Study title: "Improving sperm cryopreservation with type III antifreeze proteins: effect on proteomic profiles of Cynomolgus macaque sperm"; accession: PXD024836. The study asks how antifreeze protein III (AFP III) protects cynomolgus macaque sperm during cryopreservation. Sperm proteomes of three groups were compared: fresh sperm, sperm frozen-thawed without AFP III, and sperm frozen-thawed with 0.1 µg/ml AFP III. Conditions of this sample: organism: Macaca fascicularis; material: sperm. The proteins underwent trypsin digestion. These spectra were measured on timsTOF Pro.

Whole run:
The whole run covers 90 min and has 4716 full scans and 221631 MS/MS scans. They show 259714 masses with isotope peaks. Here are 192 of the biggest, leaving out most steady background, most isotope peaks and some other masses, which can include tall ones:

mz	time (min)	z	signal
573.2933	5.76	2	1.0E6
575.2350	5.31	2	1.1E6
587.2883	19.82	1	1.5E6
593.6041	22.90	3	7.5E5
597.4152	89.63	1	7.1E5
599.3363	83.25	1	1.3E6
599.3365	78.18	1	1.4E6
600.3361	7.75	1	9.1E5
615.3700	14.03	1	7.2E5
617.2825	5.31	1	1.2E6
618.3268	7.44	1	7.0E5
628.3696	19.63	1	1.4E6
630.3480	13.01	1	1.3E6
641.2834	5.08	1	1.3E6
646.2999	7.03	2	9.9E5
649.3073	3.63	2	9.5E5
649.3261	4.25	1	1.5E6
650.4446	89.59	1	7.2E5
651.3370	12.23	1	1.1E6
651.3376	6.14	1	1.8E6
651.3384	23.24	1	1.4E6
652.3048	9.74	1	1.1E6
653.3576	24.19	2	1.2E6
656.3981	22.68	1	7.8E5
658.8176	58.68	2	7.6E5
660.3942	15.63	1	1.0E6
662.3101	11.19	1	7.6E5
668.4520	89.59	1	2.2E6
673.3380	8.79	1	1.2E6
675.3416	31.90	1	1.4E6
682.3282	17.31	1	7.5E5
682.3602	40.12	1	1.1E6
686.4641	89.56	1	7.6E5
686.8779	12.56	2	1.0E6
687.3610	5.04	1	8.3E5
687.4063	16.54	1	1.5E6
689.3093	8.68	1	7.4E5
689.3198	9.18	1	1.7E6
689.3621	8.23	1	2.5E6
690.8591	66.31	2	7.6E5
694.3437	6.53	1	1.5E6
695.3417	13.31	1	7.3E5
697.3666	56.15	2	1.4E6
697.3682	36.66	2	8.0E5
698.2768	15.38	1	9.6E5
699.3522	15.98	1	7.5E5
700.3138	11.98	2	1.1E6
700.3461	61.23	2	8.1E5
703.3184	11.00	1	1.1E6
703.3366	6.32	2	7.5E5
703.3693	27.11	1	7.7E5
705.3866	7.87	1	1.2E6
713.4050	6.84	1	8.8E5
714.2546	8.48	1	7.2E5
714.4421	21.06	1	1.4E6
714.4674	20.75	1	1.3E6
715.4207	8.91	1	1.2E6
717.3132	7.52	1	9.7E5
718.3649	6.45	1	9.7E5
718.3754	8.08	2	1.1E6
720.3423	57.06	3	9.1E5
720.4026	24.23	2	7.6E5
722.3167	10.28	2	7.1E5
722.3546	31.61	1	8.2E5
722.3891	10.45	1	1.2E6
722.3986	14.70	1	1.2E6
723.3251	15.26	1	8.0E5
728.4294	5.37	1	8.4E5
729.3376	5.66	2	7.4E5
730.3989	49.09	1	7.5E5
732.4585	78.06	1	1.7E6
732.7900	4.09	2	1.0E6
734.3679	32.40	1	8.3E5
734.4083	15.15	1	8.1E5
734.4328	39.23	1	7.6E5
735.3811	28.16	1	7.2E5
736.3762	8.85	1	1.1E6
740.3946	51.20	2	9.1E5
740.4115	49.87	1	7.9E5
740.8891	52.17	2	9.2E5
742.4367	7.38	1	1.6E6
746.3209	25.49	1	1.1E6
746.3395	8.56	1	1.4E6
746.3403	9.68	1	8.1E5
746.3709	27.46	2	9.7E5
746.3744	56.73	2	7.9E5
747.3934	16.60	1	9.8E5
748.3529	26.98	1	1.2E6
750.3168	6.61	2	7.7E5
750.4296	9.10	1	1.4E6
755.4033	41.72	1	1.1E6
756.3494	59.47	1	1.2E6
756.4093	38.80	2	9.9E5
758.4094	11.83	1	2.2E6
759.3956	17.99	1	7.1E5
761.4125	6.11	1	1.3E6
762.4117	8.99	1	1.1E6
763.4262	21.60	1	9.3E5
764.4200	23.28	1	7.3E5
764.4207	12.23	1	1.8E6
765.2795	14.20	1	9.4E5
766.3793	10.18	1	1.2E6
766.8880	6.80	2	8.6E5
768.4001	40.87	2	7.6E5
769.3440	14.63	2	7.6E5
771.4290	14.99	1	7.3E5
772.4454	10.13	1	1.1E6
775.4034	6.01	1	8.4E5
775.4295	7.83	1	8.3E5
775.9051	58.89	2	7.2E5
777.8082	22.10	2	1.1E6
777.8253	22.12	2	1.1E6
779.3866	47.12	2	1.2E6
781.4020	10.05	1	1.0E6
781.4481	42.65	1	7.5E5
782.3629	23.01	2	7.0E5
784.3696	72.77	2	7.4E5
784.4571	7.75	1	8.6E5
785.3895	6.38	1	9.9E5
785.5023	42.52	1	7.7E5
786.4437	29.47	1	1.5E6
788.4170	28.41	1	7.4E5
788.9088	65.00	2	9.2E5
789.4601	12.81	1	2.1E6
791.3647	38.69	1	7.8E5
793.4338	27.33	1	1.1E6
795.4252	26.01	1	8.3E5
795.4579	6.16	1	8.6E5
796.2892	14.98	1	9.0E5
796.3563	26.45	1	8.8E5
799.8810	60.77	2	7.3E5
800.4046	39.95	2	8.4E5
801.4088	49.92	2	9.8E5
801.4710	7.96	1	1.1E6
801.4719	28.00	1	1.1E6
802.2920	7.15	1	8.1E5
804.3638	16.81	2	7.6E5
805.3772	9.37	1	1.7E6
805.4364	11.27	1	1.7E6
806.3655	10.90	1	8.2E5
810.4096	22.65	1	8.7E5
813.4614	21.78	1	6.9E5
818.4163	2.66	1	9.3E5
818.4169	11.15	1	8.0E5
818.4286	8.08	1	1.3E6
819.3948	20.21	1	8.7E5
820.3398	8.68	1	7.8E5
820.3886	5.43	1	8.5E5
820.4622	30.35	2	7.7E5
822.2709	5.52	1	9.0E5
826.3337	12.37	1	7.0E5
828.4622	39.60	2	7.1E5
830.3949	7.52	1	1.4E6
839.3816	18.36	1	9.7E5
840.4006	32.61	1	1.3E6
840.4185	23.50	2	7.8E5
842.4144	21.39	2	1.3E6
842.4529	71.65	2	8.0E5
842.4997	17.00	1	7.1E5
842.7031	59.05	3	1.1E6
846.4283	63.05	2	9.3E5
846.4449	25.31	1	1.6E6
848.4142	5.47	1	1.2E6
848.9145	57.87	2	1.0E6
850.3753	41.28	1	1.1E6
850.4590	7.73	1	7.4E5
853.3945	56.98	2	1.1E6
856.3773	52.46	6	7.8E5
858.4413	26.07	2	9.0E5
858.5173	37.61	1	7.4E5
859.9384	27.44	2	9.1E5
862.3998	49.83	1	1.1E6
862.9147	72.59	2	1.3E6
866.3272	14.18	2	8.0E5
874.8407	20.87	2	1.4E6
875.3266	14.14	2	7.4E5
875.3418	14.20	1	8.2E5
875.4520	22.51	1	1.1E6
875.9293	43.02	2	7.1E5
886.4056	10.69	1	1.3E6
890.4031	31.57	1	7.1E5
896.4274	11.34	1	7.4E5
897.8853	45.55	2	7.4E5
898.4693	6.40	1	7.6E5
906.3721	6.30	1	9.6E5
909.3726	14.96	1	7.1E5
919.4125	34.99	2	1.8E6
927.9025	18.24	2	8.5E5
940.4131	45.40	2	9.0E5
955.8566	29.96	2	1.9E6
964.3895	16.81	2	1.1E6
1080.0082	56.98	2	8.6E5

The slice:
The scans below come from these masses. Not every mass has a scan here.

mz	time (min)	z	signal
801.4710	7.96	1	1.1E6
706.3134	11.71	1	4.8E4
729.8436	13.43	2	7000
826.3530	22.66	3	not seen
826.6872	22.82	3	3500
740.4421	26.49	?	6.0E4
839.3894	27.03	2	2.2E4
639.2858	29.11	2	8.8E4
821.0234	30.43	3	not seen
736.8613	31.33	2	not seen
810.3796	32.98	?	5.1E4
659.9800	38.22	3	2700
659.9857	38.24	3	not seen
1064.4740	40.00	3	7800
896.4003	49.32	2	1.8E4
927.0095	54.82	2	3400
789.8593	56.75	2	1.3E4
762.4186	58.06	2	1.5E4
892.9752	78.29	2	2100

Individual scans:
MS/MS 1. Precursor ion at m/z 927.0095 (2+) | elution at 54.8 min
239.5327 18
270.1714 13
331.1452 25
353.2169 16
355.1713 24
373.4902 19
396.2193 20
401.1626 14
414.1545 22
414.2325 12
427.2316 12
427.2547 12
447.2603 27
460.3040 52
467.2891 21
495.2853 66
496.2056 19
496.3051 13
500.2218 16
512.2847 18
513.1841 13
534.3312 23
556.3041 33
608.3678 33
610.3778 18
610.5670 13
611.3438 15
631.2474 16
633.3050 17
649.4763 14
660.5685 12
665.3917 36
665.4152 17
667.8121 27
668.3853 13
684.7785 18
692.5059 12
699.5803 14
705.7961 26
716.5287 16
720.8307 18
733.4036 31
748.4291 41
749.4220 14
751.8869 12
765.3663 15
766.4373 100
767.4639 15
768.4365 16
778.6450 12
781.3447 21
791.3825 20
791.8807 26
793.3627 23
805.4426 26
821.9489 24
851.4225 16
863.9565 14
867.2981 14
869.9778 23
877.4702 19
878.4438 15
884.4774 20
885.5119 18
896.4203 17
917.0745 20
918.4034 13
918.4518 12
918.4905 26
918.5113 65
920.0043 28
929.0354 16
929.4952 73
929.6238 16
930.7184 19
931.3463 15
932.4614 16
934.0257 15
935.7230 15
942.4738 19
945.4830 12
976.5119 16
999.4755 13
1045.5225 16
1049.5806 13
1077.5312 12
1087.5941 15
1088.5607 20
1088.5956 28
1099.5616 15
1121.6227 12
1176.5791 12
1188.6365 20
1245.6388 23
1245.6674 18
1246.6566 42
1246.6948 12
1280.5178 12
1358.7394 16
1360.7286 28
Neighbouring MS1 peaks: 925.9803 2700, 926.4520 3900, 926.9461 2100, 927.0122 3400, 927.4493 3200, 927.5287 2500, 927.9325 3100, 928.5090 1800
What it could be:
1. PLGQVLGTPSVAGSESLLK (99%)
Fragment matches:
b4+ 396.2193
y4+ 460.3040
b5+ 495.2853
b6+ 608.3678
b7+ 665.3917
y7+ 733.4036
b8-H2O+ 748.4291
b8-NH3+ 749.4220
b8+ 766.4373
y17++ 821.9489
y18-NH3++ 869.9778
y9-H2O+ 885.5119
precursor-NH3++ 918.5113
b11+ 1049.5806
y11+ 1087.5941
y12+ 1188.6365
y13+ 1245.6674
b14-H2O+ 1246.6566
y14+ 1358.7394

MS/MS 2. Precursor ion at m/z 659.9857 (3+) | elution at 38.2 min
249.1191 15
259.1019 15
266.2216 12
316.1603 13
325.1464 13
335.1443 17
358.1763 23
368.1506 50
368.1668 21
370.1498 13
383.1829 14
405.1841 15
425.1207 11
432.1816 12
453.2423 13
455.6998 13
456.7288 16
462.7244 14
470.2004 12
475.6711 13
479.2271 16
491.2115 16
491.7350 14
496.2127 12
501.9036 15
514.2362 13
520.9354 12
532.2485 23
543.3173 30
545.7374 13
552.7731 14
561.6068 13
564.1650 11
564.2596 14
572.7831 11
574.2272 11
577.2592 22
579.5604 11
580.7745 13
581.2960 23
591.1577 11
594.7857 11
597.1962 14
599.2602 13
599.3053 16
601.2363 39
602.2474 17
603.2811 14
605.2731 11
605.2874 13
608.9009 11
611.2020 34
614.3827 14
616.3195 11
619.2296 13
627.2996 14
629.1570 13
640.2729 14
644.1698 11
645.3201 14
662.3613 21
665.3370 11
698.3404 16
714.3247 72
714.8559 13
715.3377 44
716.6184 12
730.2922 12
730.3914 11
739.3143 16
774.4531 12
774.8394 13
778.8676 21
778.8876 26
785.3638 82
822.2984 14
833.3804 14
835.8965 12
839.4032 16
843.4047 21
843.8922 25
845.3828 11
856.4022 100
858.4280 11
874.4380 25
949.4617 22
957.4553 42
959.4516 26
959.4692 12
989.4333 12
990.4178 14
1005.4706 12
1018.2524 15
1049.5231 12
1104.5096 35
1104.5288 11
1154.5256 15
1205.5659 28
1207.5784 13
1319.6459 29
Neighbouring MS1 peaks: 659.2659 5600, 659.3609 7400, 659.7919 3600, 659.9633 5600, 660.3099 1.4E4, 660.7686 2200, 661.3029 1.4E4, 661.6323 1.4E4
What it could be:
1. FQQQQLTFTAALEHC(cam)R (99%)
Fragment matches:
b2-NH3+ 259.1019
y2+ 335.1443
y8++ 479.2271
b4-H2O+ 514.2362
b4+ 532.2485
y9++ 552.7731
y10-NH3++ 594.7857
y4+ 601.2363
y10++ 603.2811
y5+ 714.3247
y12-H2O++ 714.8559
y12-NH3++ 715.3377
y13-H2O++ 778.8876
y6+ 785.3638
y14-NH3++ 843.4047
y7+ 856.4022
b7+ 874.4380
y8+ 957.4553
y9+ 1104.5288
y10+ 1205.5659

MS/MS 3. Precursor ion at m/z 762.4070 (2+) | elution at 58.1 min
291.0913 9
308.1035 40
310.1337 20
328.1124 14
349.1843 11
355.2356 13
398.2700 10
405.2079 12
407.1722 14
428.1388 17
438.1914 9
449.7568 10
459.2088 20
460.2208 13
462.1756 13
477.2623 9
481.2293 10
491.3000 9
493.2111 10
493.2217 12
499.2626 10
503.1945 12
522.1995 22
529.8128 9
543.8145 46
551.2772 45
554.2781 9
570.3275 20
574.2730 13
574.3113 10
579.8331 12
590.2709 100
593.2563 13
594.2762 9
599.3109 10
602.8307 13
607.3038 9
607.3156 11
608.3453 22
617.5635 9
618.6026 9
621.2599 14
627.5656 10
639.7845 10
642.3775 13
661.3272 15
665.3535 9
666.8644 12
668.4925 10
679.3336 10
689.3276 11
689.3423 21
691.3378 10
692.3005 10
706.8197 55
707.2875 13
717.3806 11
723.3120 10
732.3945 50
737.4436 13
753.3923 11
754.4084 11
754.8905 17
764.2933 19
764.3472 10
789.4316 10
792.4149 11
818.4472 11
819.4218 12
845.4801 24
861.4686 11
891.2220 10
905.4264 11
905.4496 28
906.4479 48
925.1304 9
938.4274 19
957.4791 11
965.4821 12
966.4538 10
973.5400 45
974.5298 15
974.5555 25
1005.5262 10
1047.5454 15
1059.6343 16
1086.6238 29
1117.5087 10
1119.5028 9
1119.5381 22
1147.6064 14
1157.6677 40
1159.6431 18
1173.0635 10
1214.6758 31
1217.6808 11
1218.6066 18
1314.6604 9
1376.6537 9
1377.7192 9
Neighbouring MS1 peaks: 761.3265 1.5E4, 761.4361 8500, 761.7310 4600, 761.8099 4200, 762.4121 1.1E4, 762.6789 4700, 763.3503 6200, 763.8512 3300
What it could be:
1. TRYPTILQLAGYQ (99%)
Fragment matches:
y2+ 310.1337
int(LAGY) 405.2079
y4+ 438.1914
b9++ 543.8145
y5+ 551.2772
b10-H2O++ 570.3275
y6+ 679.3336
b6+ 732.3945
precursor-H2O++ 753.3923
y7+ 792.4149
b7+ 845.4801
b8+ 973.5400
b9+ 1086.6238
b10+ 1157.6677
b11+ 1214.6758
b12+ 1377.7192

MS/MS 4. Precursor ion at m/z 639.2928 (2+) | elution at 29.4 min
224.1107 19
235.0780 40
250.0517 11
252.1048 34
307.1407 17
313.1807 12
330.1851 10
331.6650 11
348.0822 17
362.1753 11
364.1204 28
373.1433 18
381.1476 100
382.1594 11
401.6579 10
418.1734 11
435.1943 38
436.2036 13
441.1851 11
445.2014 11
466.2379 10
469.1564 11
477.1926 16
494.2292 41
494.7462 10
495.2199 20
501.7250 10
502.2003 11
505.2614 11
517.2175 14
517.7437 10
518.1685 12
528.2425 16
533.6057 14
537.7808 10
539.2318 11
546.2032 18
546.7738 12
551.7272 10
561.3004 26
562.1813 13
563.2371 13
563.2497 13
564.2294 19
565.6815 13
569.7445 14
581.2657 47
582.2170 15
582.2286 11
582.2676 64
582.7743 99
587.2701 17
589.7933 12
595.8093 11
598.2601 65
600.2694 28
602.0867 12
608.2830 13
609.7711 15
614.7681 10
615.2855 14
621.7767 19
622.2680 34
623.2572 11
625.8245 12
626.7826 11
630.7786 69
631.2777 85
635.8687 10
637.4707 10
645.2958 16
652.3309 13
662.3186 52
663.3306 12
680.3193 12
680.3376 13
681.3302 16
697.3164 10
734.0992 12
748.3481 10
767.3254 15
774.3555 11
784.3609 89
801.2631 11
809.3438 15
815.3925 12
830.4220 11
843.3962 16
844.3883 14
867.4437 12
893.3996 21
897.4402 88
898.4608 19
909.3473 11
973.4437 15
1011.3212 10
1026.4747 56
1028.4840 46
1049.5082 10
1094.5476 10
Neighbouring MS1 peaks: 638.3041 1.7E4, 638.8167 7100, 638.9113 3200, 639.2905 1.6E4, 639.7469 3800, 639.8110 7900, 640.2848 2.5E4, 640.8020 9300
What it could be:
1. NHEISVYQC(cam)K (99%)
Fragment matches:
a2+ 224.1107
b2-NH3+ 235.0780
b2+ 252.1048
y2+ 307.1407
b6-H2O++ 331.6650
b3-NH3+ 364.1204
b3+ 381.1476
y3-NH3+ 418.1734
y3+ 435.1943
a4+ 466.2379
b4+ 494.2292
b5-H2O+ 563.2497
b5-NH3+ 564.2294
b5+ 581.2657
y9++ 582.2676
y4+ 598.2601
precursor-NH3++ 630.7786
precursor-NH3++ M+1 631.2777
a6+ 652.3309
b6-H2O+ 662.3186
y5-NH3+ 680.3193
b6+ 680.3376
y5+ 697.3164
y6-NH3+ 767.3254
y6+ 784.3609
a7+ 815.3925
b7+ 843.3962
y7+ 897.4402
y8+ 1026.4747

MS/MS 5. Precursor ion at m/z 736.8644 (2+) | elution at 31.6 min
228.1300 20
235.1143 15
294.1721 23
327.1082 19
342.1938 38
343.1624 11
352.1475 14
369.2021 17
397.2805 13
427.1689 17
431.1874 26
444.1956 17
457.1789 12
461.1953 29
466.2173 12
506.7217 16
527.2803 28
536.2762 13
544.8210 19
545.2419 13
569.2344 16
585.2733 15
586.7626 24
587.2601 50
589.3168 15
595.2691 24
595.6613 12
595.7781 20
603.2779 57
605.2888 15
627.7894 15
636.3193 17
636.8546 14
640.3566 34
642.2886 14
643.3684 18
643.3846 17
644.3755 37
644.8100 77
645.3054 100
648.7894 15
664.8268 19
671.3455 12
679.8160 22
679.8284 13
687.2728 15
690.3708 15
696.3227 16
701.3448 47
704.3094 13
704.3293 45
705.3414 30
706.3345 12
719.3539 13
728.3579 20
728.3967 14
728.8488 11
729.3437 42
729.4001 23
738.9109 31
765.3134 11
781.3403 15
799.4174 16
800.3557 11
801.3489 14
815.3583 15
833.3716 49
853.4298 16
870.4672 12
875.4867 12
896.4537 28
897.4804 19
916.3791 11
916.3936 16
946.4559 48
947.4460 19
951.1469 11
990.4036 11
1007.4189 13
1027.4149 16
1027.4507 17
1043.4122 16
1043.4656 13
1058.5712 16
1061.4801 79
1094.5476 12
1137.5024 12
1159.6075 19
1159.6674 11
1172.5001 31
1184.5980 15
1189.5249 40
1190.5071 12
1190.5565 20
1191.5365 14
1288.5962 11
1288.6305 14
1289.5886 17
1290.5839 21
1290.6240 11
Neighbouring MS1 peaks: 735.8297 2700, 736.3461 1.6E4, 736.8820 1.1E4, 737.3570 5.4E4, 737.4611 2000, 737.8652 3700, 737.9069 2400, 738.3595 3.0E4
What it could be:
1. ALVQDLETHGFDK (99%)
Fragment matches:
int(HGFD) 457.1789
y4+ 466.2173
b5+ 527.2803
y5-H2O+ 585.2733
y10-NH3++ 586.7626
y10++ 595.2691
y5+ 603.2779
b6+ 640.3566
y11++ 644.8100
y12++ 701.3448
y6+ 704.3293
precursor-NH3++ 728.3579
y7-H2O+ 815.3583
y7+ 833.3716
b8-NH3+ 853.4298
b8+ 870.4672
y8+ 946.4559
y9-H2O+ 1043.4656
y9+ 1061.4801
y10-NH3+ 1172.5001
y10+ 1189.5249
y11+ 1288.6305

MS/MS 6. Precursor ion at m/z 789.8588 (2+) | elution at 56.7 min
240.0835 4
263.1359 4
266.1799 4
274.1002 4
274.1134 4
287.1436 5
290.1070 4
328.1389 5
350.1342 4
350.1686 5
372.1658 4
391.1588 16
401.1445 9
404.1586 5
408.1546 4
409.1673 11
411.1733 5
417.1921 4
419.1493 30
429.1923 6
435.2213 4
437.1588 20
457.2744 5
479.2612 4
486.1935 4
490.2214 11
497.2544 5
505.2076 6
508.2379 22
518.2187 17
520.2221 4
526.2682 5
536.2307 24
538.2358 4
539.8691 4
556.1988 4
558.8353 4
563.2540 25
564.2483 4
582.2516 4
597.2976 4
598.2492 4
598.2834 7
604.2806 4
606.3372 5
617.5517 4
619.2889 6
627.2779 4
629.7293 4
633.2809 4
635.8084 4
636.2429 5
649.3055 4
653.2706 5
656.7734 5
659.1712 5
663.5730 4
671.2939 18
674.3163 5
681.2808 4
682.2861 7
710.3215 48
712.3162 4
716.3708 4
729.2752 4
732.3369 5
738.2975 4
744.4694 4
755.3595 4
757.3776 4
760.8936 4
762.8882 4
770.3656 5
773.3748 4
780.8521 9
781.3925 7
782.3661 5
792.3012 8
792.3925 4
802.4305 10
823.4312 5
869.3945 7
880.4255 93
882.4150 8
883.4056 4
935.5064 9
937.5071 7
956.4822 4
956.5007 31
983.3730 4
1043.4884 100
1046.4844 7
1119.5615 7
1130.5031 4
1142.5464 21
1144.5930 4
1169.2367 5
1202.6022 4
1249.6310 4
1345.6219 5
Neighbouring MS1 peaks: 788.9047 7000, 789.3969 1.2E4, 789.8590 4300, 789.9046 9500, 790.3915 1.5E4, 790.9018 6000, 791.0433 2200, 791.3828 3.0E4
What it could be:
1. EGSYVYGLFMEGAR (90%)
Fragment matches:
int(YV) 263.1359
b3+ 274.1002
int(SYV) 350.1686
int(FME) 408.1546
a4+ 409.1673
b4-H2O+ 419.1493
b4+ 437.1588
a5+ 508.2379
b5-H2O+ 518.2187
b5+ 536.2307
y5+ 563.2540
b6-H2O+ 681.2808
y6+ 710.3215
b7-H2O+ 738.2975
precursor-H2O++ 780.8521
b8+ 869.3945
y8+ 880.4255
y9+ 1043.4884
y10+ 1142.5464

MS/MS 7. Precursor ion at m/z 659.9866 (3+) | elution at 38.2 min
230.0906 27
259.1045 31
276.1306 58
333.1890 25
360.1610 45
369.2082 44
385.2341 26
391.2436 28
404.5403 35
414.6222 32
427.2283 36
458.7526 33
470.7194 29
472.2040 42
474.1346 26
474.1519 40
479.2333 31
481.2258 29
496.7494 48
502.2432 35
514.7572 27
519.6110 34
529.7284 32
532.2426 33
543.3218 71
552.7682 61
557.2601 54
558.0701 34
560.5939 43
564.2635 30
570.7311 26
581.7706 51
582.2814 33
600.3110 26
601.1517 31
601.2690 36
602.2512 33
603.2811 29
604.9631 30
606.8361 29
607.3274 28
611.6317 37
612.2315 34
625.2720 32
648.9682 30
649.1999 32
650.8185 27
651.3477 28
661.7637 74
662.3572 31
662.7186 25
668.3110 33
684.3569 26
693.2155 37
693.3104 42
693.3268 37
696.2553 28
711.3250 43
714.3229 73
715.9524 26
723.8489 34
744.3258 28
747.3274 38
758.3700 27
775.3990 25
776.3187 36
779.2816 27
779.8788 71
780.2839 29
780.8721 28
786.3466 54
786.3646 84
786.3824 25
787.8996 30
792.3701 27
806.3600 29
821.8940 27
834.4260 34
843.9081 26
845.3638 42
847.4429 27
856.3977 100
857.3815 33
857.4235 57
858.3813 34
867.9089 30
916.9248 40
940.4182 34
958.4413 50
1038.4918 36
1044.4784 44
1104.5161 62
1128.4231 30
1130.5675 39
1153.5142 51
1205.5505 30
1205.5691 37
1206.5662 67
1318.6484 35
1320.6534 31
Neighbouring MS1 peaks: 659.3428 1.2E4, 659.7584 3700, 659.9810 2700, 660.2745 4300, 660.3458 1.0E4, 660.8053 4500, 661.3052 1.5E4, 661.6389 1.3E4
Same precursor as scan 2 and at about the same time. Recurring here: scan 2's b4+, y5+, y7+, y8++, y9+, y9++, y10+ and y10++.
What it could be:
1. FQQQQLTFTAALEHC(cam)R (99%)
Fragment matches:
b2-NH3+ 259.1045
b2+ 276.1306
y8-NH3++ 470.7194
y3+ 472.2040
y8++ 479.2333
b4+ 532.2426
y9++ 552.7682
y10++ 603.2811
y11-H2O++ 650.8185
y5+ 714.3229
y12++ 723.8489
y13++ 787.8996
y7+ 856.3977
b7-NH3+ 857.4235
y8-NH3+ 940.4182
y9+ 1104.5161
y10+ 1205.5691
y11+ 1318.6484

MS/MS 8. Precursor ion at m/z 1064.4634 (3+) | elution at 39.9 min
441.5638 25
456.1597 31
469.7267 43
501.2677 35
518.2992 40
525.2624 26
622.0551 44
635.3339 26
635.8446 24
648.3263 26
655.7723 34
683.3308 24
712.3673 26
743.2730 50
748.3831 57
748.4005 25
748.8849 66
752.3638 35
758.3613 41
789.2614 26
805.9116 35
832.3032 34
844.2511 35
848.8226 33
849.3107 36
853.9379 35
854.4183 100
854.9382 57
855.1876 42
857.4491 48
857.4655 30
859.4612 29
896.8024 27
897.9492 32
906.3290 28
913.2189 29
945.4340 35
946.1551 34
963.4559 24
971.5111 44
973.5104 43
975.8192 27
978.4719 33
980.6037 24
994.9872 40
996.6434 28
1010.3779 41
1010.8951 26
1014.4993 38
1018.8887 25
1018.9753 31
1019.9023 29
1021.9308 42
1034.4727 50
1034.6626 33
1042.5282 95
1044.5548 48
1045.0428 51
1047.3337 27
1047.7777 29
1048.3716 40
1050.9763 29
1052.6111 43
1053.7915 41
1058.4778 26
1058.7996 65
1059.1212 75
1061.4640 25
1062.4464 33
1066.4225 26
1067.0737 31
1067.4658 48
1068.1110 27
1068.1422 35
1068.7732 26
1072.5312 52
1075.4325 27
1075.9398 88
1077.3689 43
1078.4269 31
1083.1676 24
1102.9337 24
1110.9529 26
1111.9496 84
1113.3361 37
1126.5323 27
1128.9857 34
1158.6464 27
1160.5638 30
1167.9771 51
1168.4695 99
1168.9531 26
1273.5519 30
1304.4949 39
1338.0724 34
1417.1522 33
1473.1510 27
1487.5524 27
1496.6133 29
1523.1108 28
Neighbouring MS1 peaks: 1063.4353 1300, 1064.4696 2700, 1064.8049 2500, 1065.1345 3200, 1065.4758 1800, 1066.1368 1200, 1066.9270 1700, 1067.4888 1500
What it could be:
1. ENDPMDSHQSQESPNPENIANPLEGNVTK (90%)
Fragment matches:
y5-NH3+ 501.2677
y5+ 518.2992
y12++ 635.3339
b13++ 743.2730
y14++ 748.3831
y14++ M+1 748.8849
b7+ 789.2614
b15++ 848.8226
y16++ 853.9379
y8+ 857.4655
y9+ 971.5111
b18-NH3++ 1010.3779
b18++ 1018.8887
y10+ 1042.5282
precursor-H2O+++ 1058.4778
precursor-NH3+++ 1058.7996
b19-H2O++ 1066.4225
b19++ 1075.4325
b20++ 1110.9529
b21++ 1167.9771
b21++ M+1 1168.4695
y26++ 1417.1522

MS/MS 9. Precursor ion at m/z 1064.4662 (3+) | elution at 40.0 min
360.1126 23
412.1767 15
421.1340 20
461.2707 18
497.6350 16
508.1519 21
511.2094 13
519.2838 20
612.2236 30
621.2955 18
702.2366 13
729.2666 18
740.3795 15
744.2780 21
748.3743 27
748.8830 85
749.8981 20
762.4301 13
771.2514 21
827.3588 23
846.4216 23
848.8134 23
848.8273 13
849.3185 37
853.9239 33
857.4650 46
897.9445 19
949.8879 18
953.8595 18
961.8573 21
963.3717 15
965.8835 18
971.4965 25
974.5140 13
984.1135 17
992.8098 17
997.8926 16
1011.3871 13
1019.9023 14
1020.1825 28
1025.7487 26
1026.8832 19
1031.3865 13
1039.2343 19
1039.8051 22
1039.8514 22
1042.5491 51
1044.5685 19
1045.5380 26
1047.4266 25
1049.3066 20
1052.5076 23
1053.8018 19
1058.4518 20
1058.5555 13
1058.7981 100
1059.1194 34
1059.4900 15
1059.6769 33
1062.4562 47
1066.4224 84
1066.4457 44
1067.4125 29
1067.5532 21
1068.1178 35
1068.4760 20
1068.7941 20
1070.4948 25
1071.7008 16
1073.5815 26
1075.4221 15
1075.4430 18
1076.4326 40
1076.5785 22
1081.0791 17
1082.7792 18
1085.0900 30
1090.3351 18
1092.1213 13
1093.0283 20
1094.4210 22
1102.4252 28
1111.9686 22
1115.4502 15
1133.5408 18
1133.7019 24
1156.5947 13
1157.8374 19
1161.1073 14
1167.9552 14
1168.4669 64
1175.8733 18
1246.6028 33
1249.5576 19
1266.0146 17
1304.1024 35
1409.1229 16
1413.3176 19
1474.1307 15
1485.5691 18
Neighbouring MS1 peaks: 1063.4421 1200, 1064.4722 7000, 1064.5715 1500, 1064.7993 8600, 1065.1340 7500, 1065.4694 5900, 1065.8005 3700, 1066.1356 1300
Same precursor as scan 8 and at about the same time. Recurring here: that scan's b15++, b19++, y8+, y9+, y10+ and y16++.
What it could be:
1. ENDPMDSHQSQESPNPENIANPLEGNVTK (90%)
Fragment matches:
y4+ 461.2707
b6+ 702.2366
b7-H2O+ 771.2514
b15++ 848.8273
y16++ 853.9239
y8+ 857.4650
b17++ 961.8573
y9+ 971.4965
y10+ 1042.5491
precursor-NH3+++ 1058.7981
b19-H2O++ 1066.4457
b19++ 1075.4430
b20-NH3++ 1102.4252
y21++ 1133.5408
b13+ 1485.5691

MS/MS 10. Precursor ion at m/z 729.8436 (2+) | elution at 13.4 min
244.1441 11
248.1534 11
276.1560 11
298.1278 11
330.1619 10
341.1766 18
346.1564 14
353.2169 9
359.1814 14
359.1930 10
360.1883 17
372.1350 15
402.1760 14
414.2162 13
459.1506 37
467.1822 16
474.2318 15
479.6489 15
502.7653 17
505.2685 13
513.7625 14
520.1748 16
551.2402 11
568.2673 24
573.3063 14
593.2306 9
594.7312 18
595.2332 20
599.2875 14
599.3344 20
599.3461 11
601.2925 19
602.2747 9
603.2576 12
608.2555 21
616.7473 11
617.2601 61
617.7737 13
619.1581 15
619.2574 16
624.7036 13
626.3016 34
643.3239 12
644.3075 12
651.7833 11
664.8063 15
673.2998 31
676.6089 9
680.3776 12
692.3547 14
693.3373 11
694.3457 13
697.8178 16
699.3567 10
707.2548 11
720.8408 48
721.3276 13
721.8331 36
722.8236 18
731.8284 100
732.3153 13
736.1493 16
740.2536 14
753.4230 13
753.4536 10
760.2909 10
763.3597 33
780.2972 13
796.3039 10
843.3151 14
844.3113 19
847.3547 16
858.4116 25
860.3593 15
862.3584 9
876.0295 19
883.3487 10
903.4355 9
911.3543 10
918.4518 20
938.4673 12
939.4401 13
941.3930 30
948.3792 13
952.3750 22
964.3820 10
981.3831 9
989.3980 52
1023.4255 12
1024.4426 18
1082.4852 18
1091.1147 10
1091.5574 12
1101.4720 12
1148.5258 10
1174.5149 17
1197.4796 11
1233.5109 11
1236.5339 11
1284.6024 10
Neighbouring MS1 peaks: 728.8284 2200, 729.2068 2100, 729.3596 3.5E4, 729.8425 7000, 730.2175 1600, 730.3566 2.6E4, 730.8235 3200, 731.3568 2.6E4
What it could be:
1. LLDKEEEENPDK (99%)
Fragment matches:
y3-H2O+ 341.1766
y3+ 359.1930
b10++ 599.2875
b5+ 599.3344
y5+ 602.2747
y10-NH3++ 608.2555
y11-NH3++ 664.8063
y11++ 673.2998
precursor-H2O++ 720.8408
precursor-NH3++ 721.3276
y7+ 860.3593
y8+ 989.3980
b9-H2O+ 1082.4852

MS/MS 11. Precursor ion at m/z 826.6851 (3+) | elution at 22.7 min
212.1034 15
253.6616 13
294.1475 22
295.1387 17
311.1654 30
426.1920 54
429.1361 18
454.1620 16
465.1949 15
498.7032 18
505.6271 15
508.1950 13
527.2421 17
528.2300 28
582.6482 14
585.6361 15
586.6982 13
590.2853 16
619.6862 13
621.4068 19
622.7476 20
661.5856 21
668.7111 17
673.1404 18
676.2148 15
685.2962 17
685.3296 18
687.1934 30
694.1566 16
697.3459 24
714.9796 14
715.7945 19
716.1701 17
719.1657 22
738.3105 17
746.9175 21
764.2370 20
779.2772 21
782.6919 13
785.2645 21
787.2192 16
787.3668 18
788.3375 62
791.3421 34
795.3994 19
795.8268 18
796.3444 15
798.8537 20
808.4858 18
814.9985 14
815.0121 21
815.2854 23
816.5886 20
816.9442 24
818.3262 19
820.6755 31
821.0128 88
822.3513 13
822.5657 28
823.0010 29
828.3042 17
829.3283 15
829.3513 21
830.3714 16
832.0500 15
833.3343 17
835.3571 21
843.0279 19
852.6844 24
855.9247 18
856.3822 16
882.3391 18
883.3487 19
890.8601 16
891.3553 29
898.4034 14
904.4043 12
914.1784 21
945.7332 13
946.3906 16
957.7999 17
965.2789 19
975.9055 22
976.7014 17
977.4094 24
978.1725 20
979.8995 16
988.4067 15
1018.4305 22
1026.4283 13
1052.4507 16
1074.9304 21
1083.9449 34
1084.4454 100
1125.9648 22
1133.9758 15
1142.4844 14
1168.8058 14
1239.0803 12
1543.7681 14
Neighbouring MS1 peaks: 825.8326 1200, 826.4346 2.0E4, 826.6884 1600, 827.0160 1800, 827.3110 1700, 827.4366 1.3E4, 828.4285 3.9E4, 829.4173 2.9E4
What it could be:
1. NPVDTGIQC(cam)SVSM(ox)SEHEANTER selected as M+1 (75%)
Fragment matches:
b2+ 212.1034
b3-NH3+ 294.1475
b3+ 311.1654
b4+ 426.1920
b5+ 527.2421
y5+ 590.2853
b7+ 697.3459
y13-NH3++ 738.3105
y21+++ 788.3375
y14-NH3++ 818.3262
precursor-NH3+++ 820.6755
precursor-NH3+++ M+1 821.0128
y7+ 856.3822
y15-NH3++ 882.3391
y15++ 890.8601
y15++ M+1 891.3553
y17++ 975.9055
b18++ 979.8995
y18++ 1026.4283
y19-H2O++ 1074.9304
y19++ 1083.9449
y19++ M+1 1084.4454

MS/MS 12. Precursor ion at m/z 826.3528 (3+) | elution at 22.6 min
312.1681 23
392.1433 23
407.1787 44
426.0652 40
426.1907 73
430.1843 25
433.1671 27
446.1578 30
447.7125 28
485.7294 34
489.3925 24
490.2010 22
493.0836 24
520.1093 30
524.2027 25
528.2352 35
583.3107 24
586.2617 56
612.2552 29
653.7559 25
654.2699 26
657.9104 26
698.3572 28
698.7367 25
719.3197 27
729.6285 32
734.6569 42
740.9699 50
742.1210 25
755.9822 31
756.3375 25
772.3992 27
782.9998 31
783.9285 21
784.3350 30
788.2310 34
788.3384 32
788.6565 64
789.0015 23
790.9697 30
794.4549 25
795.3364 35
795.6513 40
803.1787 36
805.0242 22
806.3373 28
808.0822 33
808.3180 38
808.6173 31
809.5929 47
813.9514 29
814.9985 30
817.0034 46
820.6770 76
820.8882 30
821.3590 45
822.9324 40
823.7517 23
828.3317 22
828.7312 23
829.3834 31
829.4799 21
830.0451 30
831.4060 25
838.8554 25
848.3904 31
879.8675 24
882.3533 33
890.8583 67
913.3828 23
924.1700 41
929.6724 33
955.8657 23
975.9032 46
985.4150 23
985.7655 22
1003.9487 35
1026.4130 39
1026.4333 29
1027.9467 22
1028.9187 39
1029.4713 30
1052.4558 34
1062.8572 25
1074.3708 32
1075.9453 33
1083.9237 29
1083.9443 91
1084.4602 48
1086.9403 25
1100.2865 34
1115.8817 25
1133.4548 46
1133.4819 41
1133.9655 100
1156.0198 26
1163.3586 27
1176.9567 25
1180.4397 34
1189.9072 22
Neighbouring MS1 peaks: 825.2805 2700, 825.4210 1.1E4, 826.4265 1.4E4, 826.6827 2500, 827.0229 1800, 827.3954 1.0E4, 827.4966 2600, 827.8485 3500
What it could be:
1. NPVDTGIQC(cam)SVSM(ox)SEHEANTER (90%)
Fragment matches:
b4+ 426.1907
y11++ 653.7559
y6+ 719.3197
y21+++ 788.3384
precursor-CH4SO+++ 805.0242
precursor-NH3+++ 820.6770
b16++ 879.8675
y15-NH3++ 882.3533
y15++ 890.8583
y17++ 975.9032
y8+ 985.4150
y18++ 1026.4333
y19++ 1083.9443
y20++ 1133.4819

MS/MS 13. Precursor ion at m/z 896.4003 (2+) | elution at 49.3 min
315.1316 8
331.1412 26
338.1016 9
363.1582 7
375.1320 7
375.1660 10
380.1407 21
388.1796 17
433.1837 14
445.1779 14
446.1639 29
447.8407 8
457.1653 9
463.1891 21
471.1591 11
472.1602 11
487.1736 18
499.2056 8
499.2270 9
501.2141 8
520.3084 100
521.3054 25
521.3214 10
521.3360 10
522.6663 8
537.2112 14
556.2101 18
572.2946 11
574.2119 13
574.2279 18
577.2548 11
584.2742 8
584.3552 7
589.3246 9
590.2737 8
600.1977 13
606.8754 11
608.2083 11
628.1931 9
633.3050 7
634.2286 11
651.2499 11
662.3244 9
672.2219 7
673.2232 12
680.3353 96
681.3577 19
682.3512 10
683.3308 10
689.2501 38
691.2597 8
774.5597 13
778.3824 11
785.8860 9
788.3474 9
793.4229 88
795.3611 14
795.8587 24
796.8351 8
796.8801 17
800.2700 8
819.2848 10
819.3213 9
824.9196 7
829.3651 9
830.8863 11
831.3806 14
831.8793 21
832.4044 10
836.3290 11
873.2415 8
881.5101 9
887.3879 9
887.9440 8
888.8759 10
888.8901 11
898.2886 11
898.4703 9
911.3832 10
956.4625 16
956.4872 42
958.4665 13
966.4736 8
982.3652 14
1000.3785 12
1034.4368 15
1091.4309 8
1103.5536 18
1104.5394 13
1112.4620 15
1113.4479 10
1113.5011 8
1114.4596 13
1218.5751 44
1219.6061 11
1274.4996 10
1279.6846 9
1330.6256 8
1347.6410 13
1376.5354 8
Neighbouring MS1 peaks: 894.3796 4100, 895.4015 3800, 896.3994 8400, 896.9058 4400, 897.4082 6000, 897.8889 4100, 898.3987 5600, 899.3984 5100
What it could be:
1. MAQDQDFYLC(cam)PIYK (99%)
Fragment matches:
b3+ 331.1412
b4+ 446.1639
int(QDQD) 487.1736
y4+ 520.3084
b5-H2O+ 556.2101
b5+ 574.2279
b6-NH3+ 672.2219
y5+ 680.3353
b6+ 689.2501
y6+ 793.4229
y12++ 795.3611
y12++ M+1 795.8587
b7-NH3+ 819.2848
y13++ 830.8863
y13++ M+1 831.3806
y13++ M+2 831.8793
b7+ 836.3290
precursor-H2O++ 887.3879
y7+ 956.4872
b8-NH3+ 982.3652
y8+ 1103.5536
b9+ 1112.4620
y9+ 1218.5751

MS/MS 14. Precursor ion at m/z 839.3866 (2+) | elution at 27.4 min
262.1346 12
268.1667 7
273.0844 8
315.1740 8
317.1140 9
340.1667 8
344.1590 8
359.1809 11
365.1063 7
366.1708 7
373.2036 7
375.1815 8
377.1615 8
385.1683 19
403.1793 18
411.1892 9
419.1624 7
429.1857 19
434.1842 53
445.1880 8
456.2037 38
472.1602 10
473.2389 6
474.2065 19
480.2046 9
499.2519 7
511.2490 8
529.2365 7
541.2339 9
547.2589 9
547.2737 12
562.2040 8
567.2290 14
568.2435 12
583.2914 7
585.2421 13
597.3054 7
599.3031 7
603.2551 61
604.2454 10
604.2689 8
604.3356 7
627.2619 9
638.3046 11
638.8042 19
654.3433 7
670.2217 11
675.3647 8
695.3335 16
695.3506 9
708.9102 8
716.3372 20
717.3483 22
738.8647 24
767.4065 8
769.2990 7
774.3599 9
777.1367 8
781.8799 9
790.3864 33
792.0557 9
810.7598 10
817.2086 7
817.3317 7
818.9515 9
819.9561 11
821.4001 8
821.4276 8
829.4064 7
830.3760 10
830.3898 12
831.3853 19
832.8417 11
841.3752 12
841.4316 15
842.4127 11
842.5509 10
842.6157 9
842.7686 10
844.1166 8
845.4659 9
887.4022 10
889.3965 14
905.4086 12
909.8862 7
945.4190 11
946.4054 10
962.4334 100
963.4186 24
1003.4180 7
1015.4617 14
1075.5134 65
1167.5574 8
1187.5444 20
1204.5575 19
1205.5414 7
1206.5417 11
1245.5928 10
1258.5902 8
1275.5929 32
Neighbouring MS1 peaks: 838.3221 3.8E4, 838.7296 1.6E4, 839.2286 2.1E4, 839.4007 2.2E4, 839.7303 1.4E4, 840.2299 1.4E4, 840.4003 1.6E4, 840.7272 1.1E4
What it could be:
1. DSSLAELGDDKLGDDK (99%)
Fragment matches:
y2+ 262.1346
a4+ 375.1815
y3+ 377.1615
b4-H2O+ 385.1683
b4+ 403.1793
y4+ 434.1842
b5-H2O+ 456.2037
b5+ 474.2065
y5+ 547.2737
b6-H2O+ 585.2421
b6+ 603.2551
y12++ 638.3046
y6+ 675.3647
b7+ 716.3372
y15++ 781.8799
y7+ 790.3864
precursor-H2O++ 830.3898
y8-H2O+ 887.4022
y8+ 905.4086
y9-NH3+ 945.4190
y9+ 962.4334
b10+ 1003.4180
y10+ 1075.5134
y11-NH3+ 1187.5444
y11+ 1204.5575
y12+ 1275.5929

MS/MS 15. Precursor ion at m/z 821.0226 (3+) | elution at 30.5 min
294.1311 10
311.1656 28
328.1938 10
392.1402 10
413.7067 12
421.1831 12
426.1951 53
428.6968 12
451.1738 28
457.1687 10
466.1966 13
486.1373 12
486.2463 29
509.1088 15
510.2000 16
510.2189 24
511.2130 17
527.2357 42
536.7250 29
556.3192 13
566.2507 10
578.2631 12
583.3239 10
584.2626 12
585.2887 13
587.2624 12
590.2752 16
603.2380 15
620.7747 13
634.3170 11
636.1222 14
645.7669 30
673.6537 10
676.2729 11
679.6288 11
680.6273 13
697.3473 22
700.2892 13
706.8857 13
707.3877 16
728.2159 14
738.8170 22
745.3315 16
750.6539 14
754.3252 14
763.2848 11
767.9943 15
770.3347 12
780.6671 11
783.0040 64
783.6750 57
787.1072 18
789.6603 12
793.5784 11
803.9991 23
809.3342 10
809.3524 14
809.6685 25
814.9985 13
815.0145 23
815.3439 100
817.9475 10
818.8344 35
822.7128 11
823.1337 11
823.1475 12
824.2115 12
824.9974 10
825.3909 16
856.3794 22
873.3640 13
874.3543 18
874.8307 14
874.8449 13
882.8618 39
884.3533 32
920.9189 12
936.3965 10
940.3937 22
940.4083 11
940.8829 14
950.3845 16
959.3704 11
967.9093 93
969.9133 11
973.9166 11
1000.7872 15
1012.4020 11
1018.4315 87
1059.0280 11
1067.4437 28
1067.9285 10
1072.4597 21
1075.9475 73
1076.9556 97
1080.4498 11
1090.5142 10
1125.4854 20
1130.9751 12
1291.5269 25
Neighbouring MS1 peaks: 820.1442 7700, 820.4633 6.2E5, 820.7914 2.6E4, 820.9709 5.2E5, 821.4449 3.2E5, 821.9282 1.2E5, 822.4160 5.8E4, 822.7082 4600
Against scan 12, this peptide measures about 15.99 Da lighter. The peaks in common include scan 12's b4+. Moved by the same mass, divided by the ion's charge: that scan's y11++ to 645.7669, y15++ to 882.8618, y17++ to 967.9093, y18++ to 1018.4315, y19++ to 1075.9475.
What it could be:
1. NPVDTGIQC(cam)SVSMSEHEANTER (99%)
Fragment matches:
b3+ 311.1656
b4+ 426.1951
y7++ 428.6968
b5-NH3+ 510.2189
b5+ 527.2357
y9++ 536.7250
b6-H2O+ 566.2507
b6+ 584.2626
y5+ 590.2752
y11++ 645.7669
b7+ 697.3473
y13++ 738.8170
y20+++ 750.6539
y21+++ 783.0040
precursor-H2O+++ 815.0145
precursor-NH3+++ 815.3439
y14++ 818.8344
b8+ 825.3909
y7+ 856.3794
y15-NH3++ 874.3543
y15++ 882.8618
b17++ 936.3965
y17++ 967.9093
y18++ 1018.4315
y19-NH3++ 1067.4437
b10+ 1072.4597
y19++ 1075.9475
y20++ 1125.4854

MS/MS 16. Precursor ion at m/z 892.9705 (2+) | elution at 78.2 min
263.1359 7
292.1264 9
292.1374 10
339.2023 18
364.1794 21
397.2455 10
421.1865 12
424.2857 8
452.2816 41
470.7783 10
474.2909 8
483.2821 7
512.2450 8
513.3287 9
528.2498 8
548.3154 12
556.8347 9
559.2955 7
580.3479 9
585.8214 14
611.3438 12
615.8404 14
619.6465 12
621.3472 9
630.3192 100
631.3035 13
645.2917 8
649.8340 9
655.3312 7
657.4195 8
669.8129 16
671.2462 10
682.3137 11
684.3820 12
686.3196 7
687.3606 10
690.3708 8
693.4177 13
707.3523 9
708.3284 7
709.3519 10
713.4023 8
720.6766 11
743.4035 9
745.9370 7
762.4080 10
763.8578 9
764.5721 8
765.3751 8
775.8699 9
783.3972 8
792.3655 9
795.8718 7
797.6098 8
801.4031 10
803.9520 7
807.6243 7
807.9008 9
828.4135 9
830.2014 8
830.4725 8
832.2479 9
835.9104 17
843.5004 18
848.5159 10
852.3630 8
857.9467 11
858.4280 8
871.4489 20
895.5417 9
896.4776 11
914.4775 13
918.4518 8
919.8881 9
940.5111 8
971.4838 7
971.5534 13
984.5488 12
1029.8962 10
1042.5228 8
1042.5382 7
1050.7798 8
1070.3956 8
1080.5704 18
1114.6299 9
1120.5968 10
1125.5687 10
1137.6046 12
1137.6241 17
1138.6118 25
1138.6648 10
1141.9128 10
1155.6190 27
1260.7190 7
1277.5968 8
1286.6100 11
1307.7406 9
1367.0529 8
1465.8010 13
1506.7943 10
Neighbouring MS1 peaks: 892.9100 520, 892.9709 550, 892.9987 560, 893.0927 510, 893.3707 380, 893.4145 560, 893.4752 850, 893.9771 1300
What it could be:
1. TLSLSGNQLGALPLQLC(cam) (90%)
Fragment matches:
y2+ 292.1264
b4-H2O+ 397.2455
int(LPLQ) 452.2816
b6+ 559.2955
y5+ 630.3192
b7-H2O+ 655.3312
y6+ 743.4035
b8-H2O+ 783.3972
b8+ 801.4031
y8+ 871.4489
b9-H2O+ 896.4776
b9+ 914.4775
y9+ 984.5488
b11+ 1042.5382
b12-H2O+ 1137.6241
b12-NH3+ 1138.6118
b12+ 1155.6190

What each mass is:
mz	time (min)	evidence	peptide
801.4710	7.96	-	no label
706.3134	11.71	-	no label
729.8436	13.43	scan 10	LLDKEEEENPDK
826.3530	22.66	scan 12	NPVDTGIQC(cam)SVSM(ox)SEHEANTER
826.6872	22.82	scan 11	NPVDTGIQC(cam)SVSM(ox)SEHEANTER selected as M+1 (uncertain)
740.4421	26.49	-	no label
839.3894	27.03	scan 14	DSSLAELGDDKLGDDK
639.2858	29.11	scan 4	NHEISVYQC(cam)K
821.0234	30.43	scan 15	NPVDTGIQC(cam)SVSMSEHEANTER
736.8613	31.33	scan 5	ALVQDLETHGFDK
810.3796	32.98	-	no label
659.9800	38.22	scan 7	FQQQQLTFTAALEHC(cam)R
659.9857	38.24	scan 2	FQQQQLTFTAALEHC(cam)R
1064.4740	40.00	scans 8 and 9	ENDPMDSHQSQESPNPENIANPLEGNVTK
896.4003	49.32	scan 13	MAQDQDFYLC(cam)PIYK
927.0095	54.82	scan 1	PLGQVLGTPSVAGSESLLK
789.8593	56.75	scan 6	EGSYVYGLFMEGAR
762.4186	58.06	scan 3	TRYPTILQLAGYQ
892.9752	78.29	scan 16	TLSLSGNQLGALPLQLC(cam)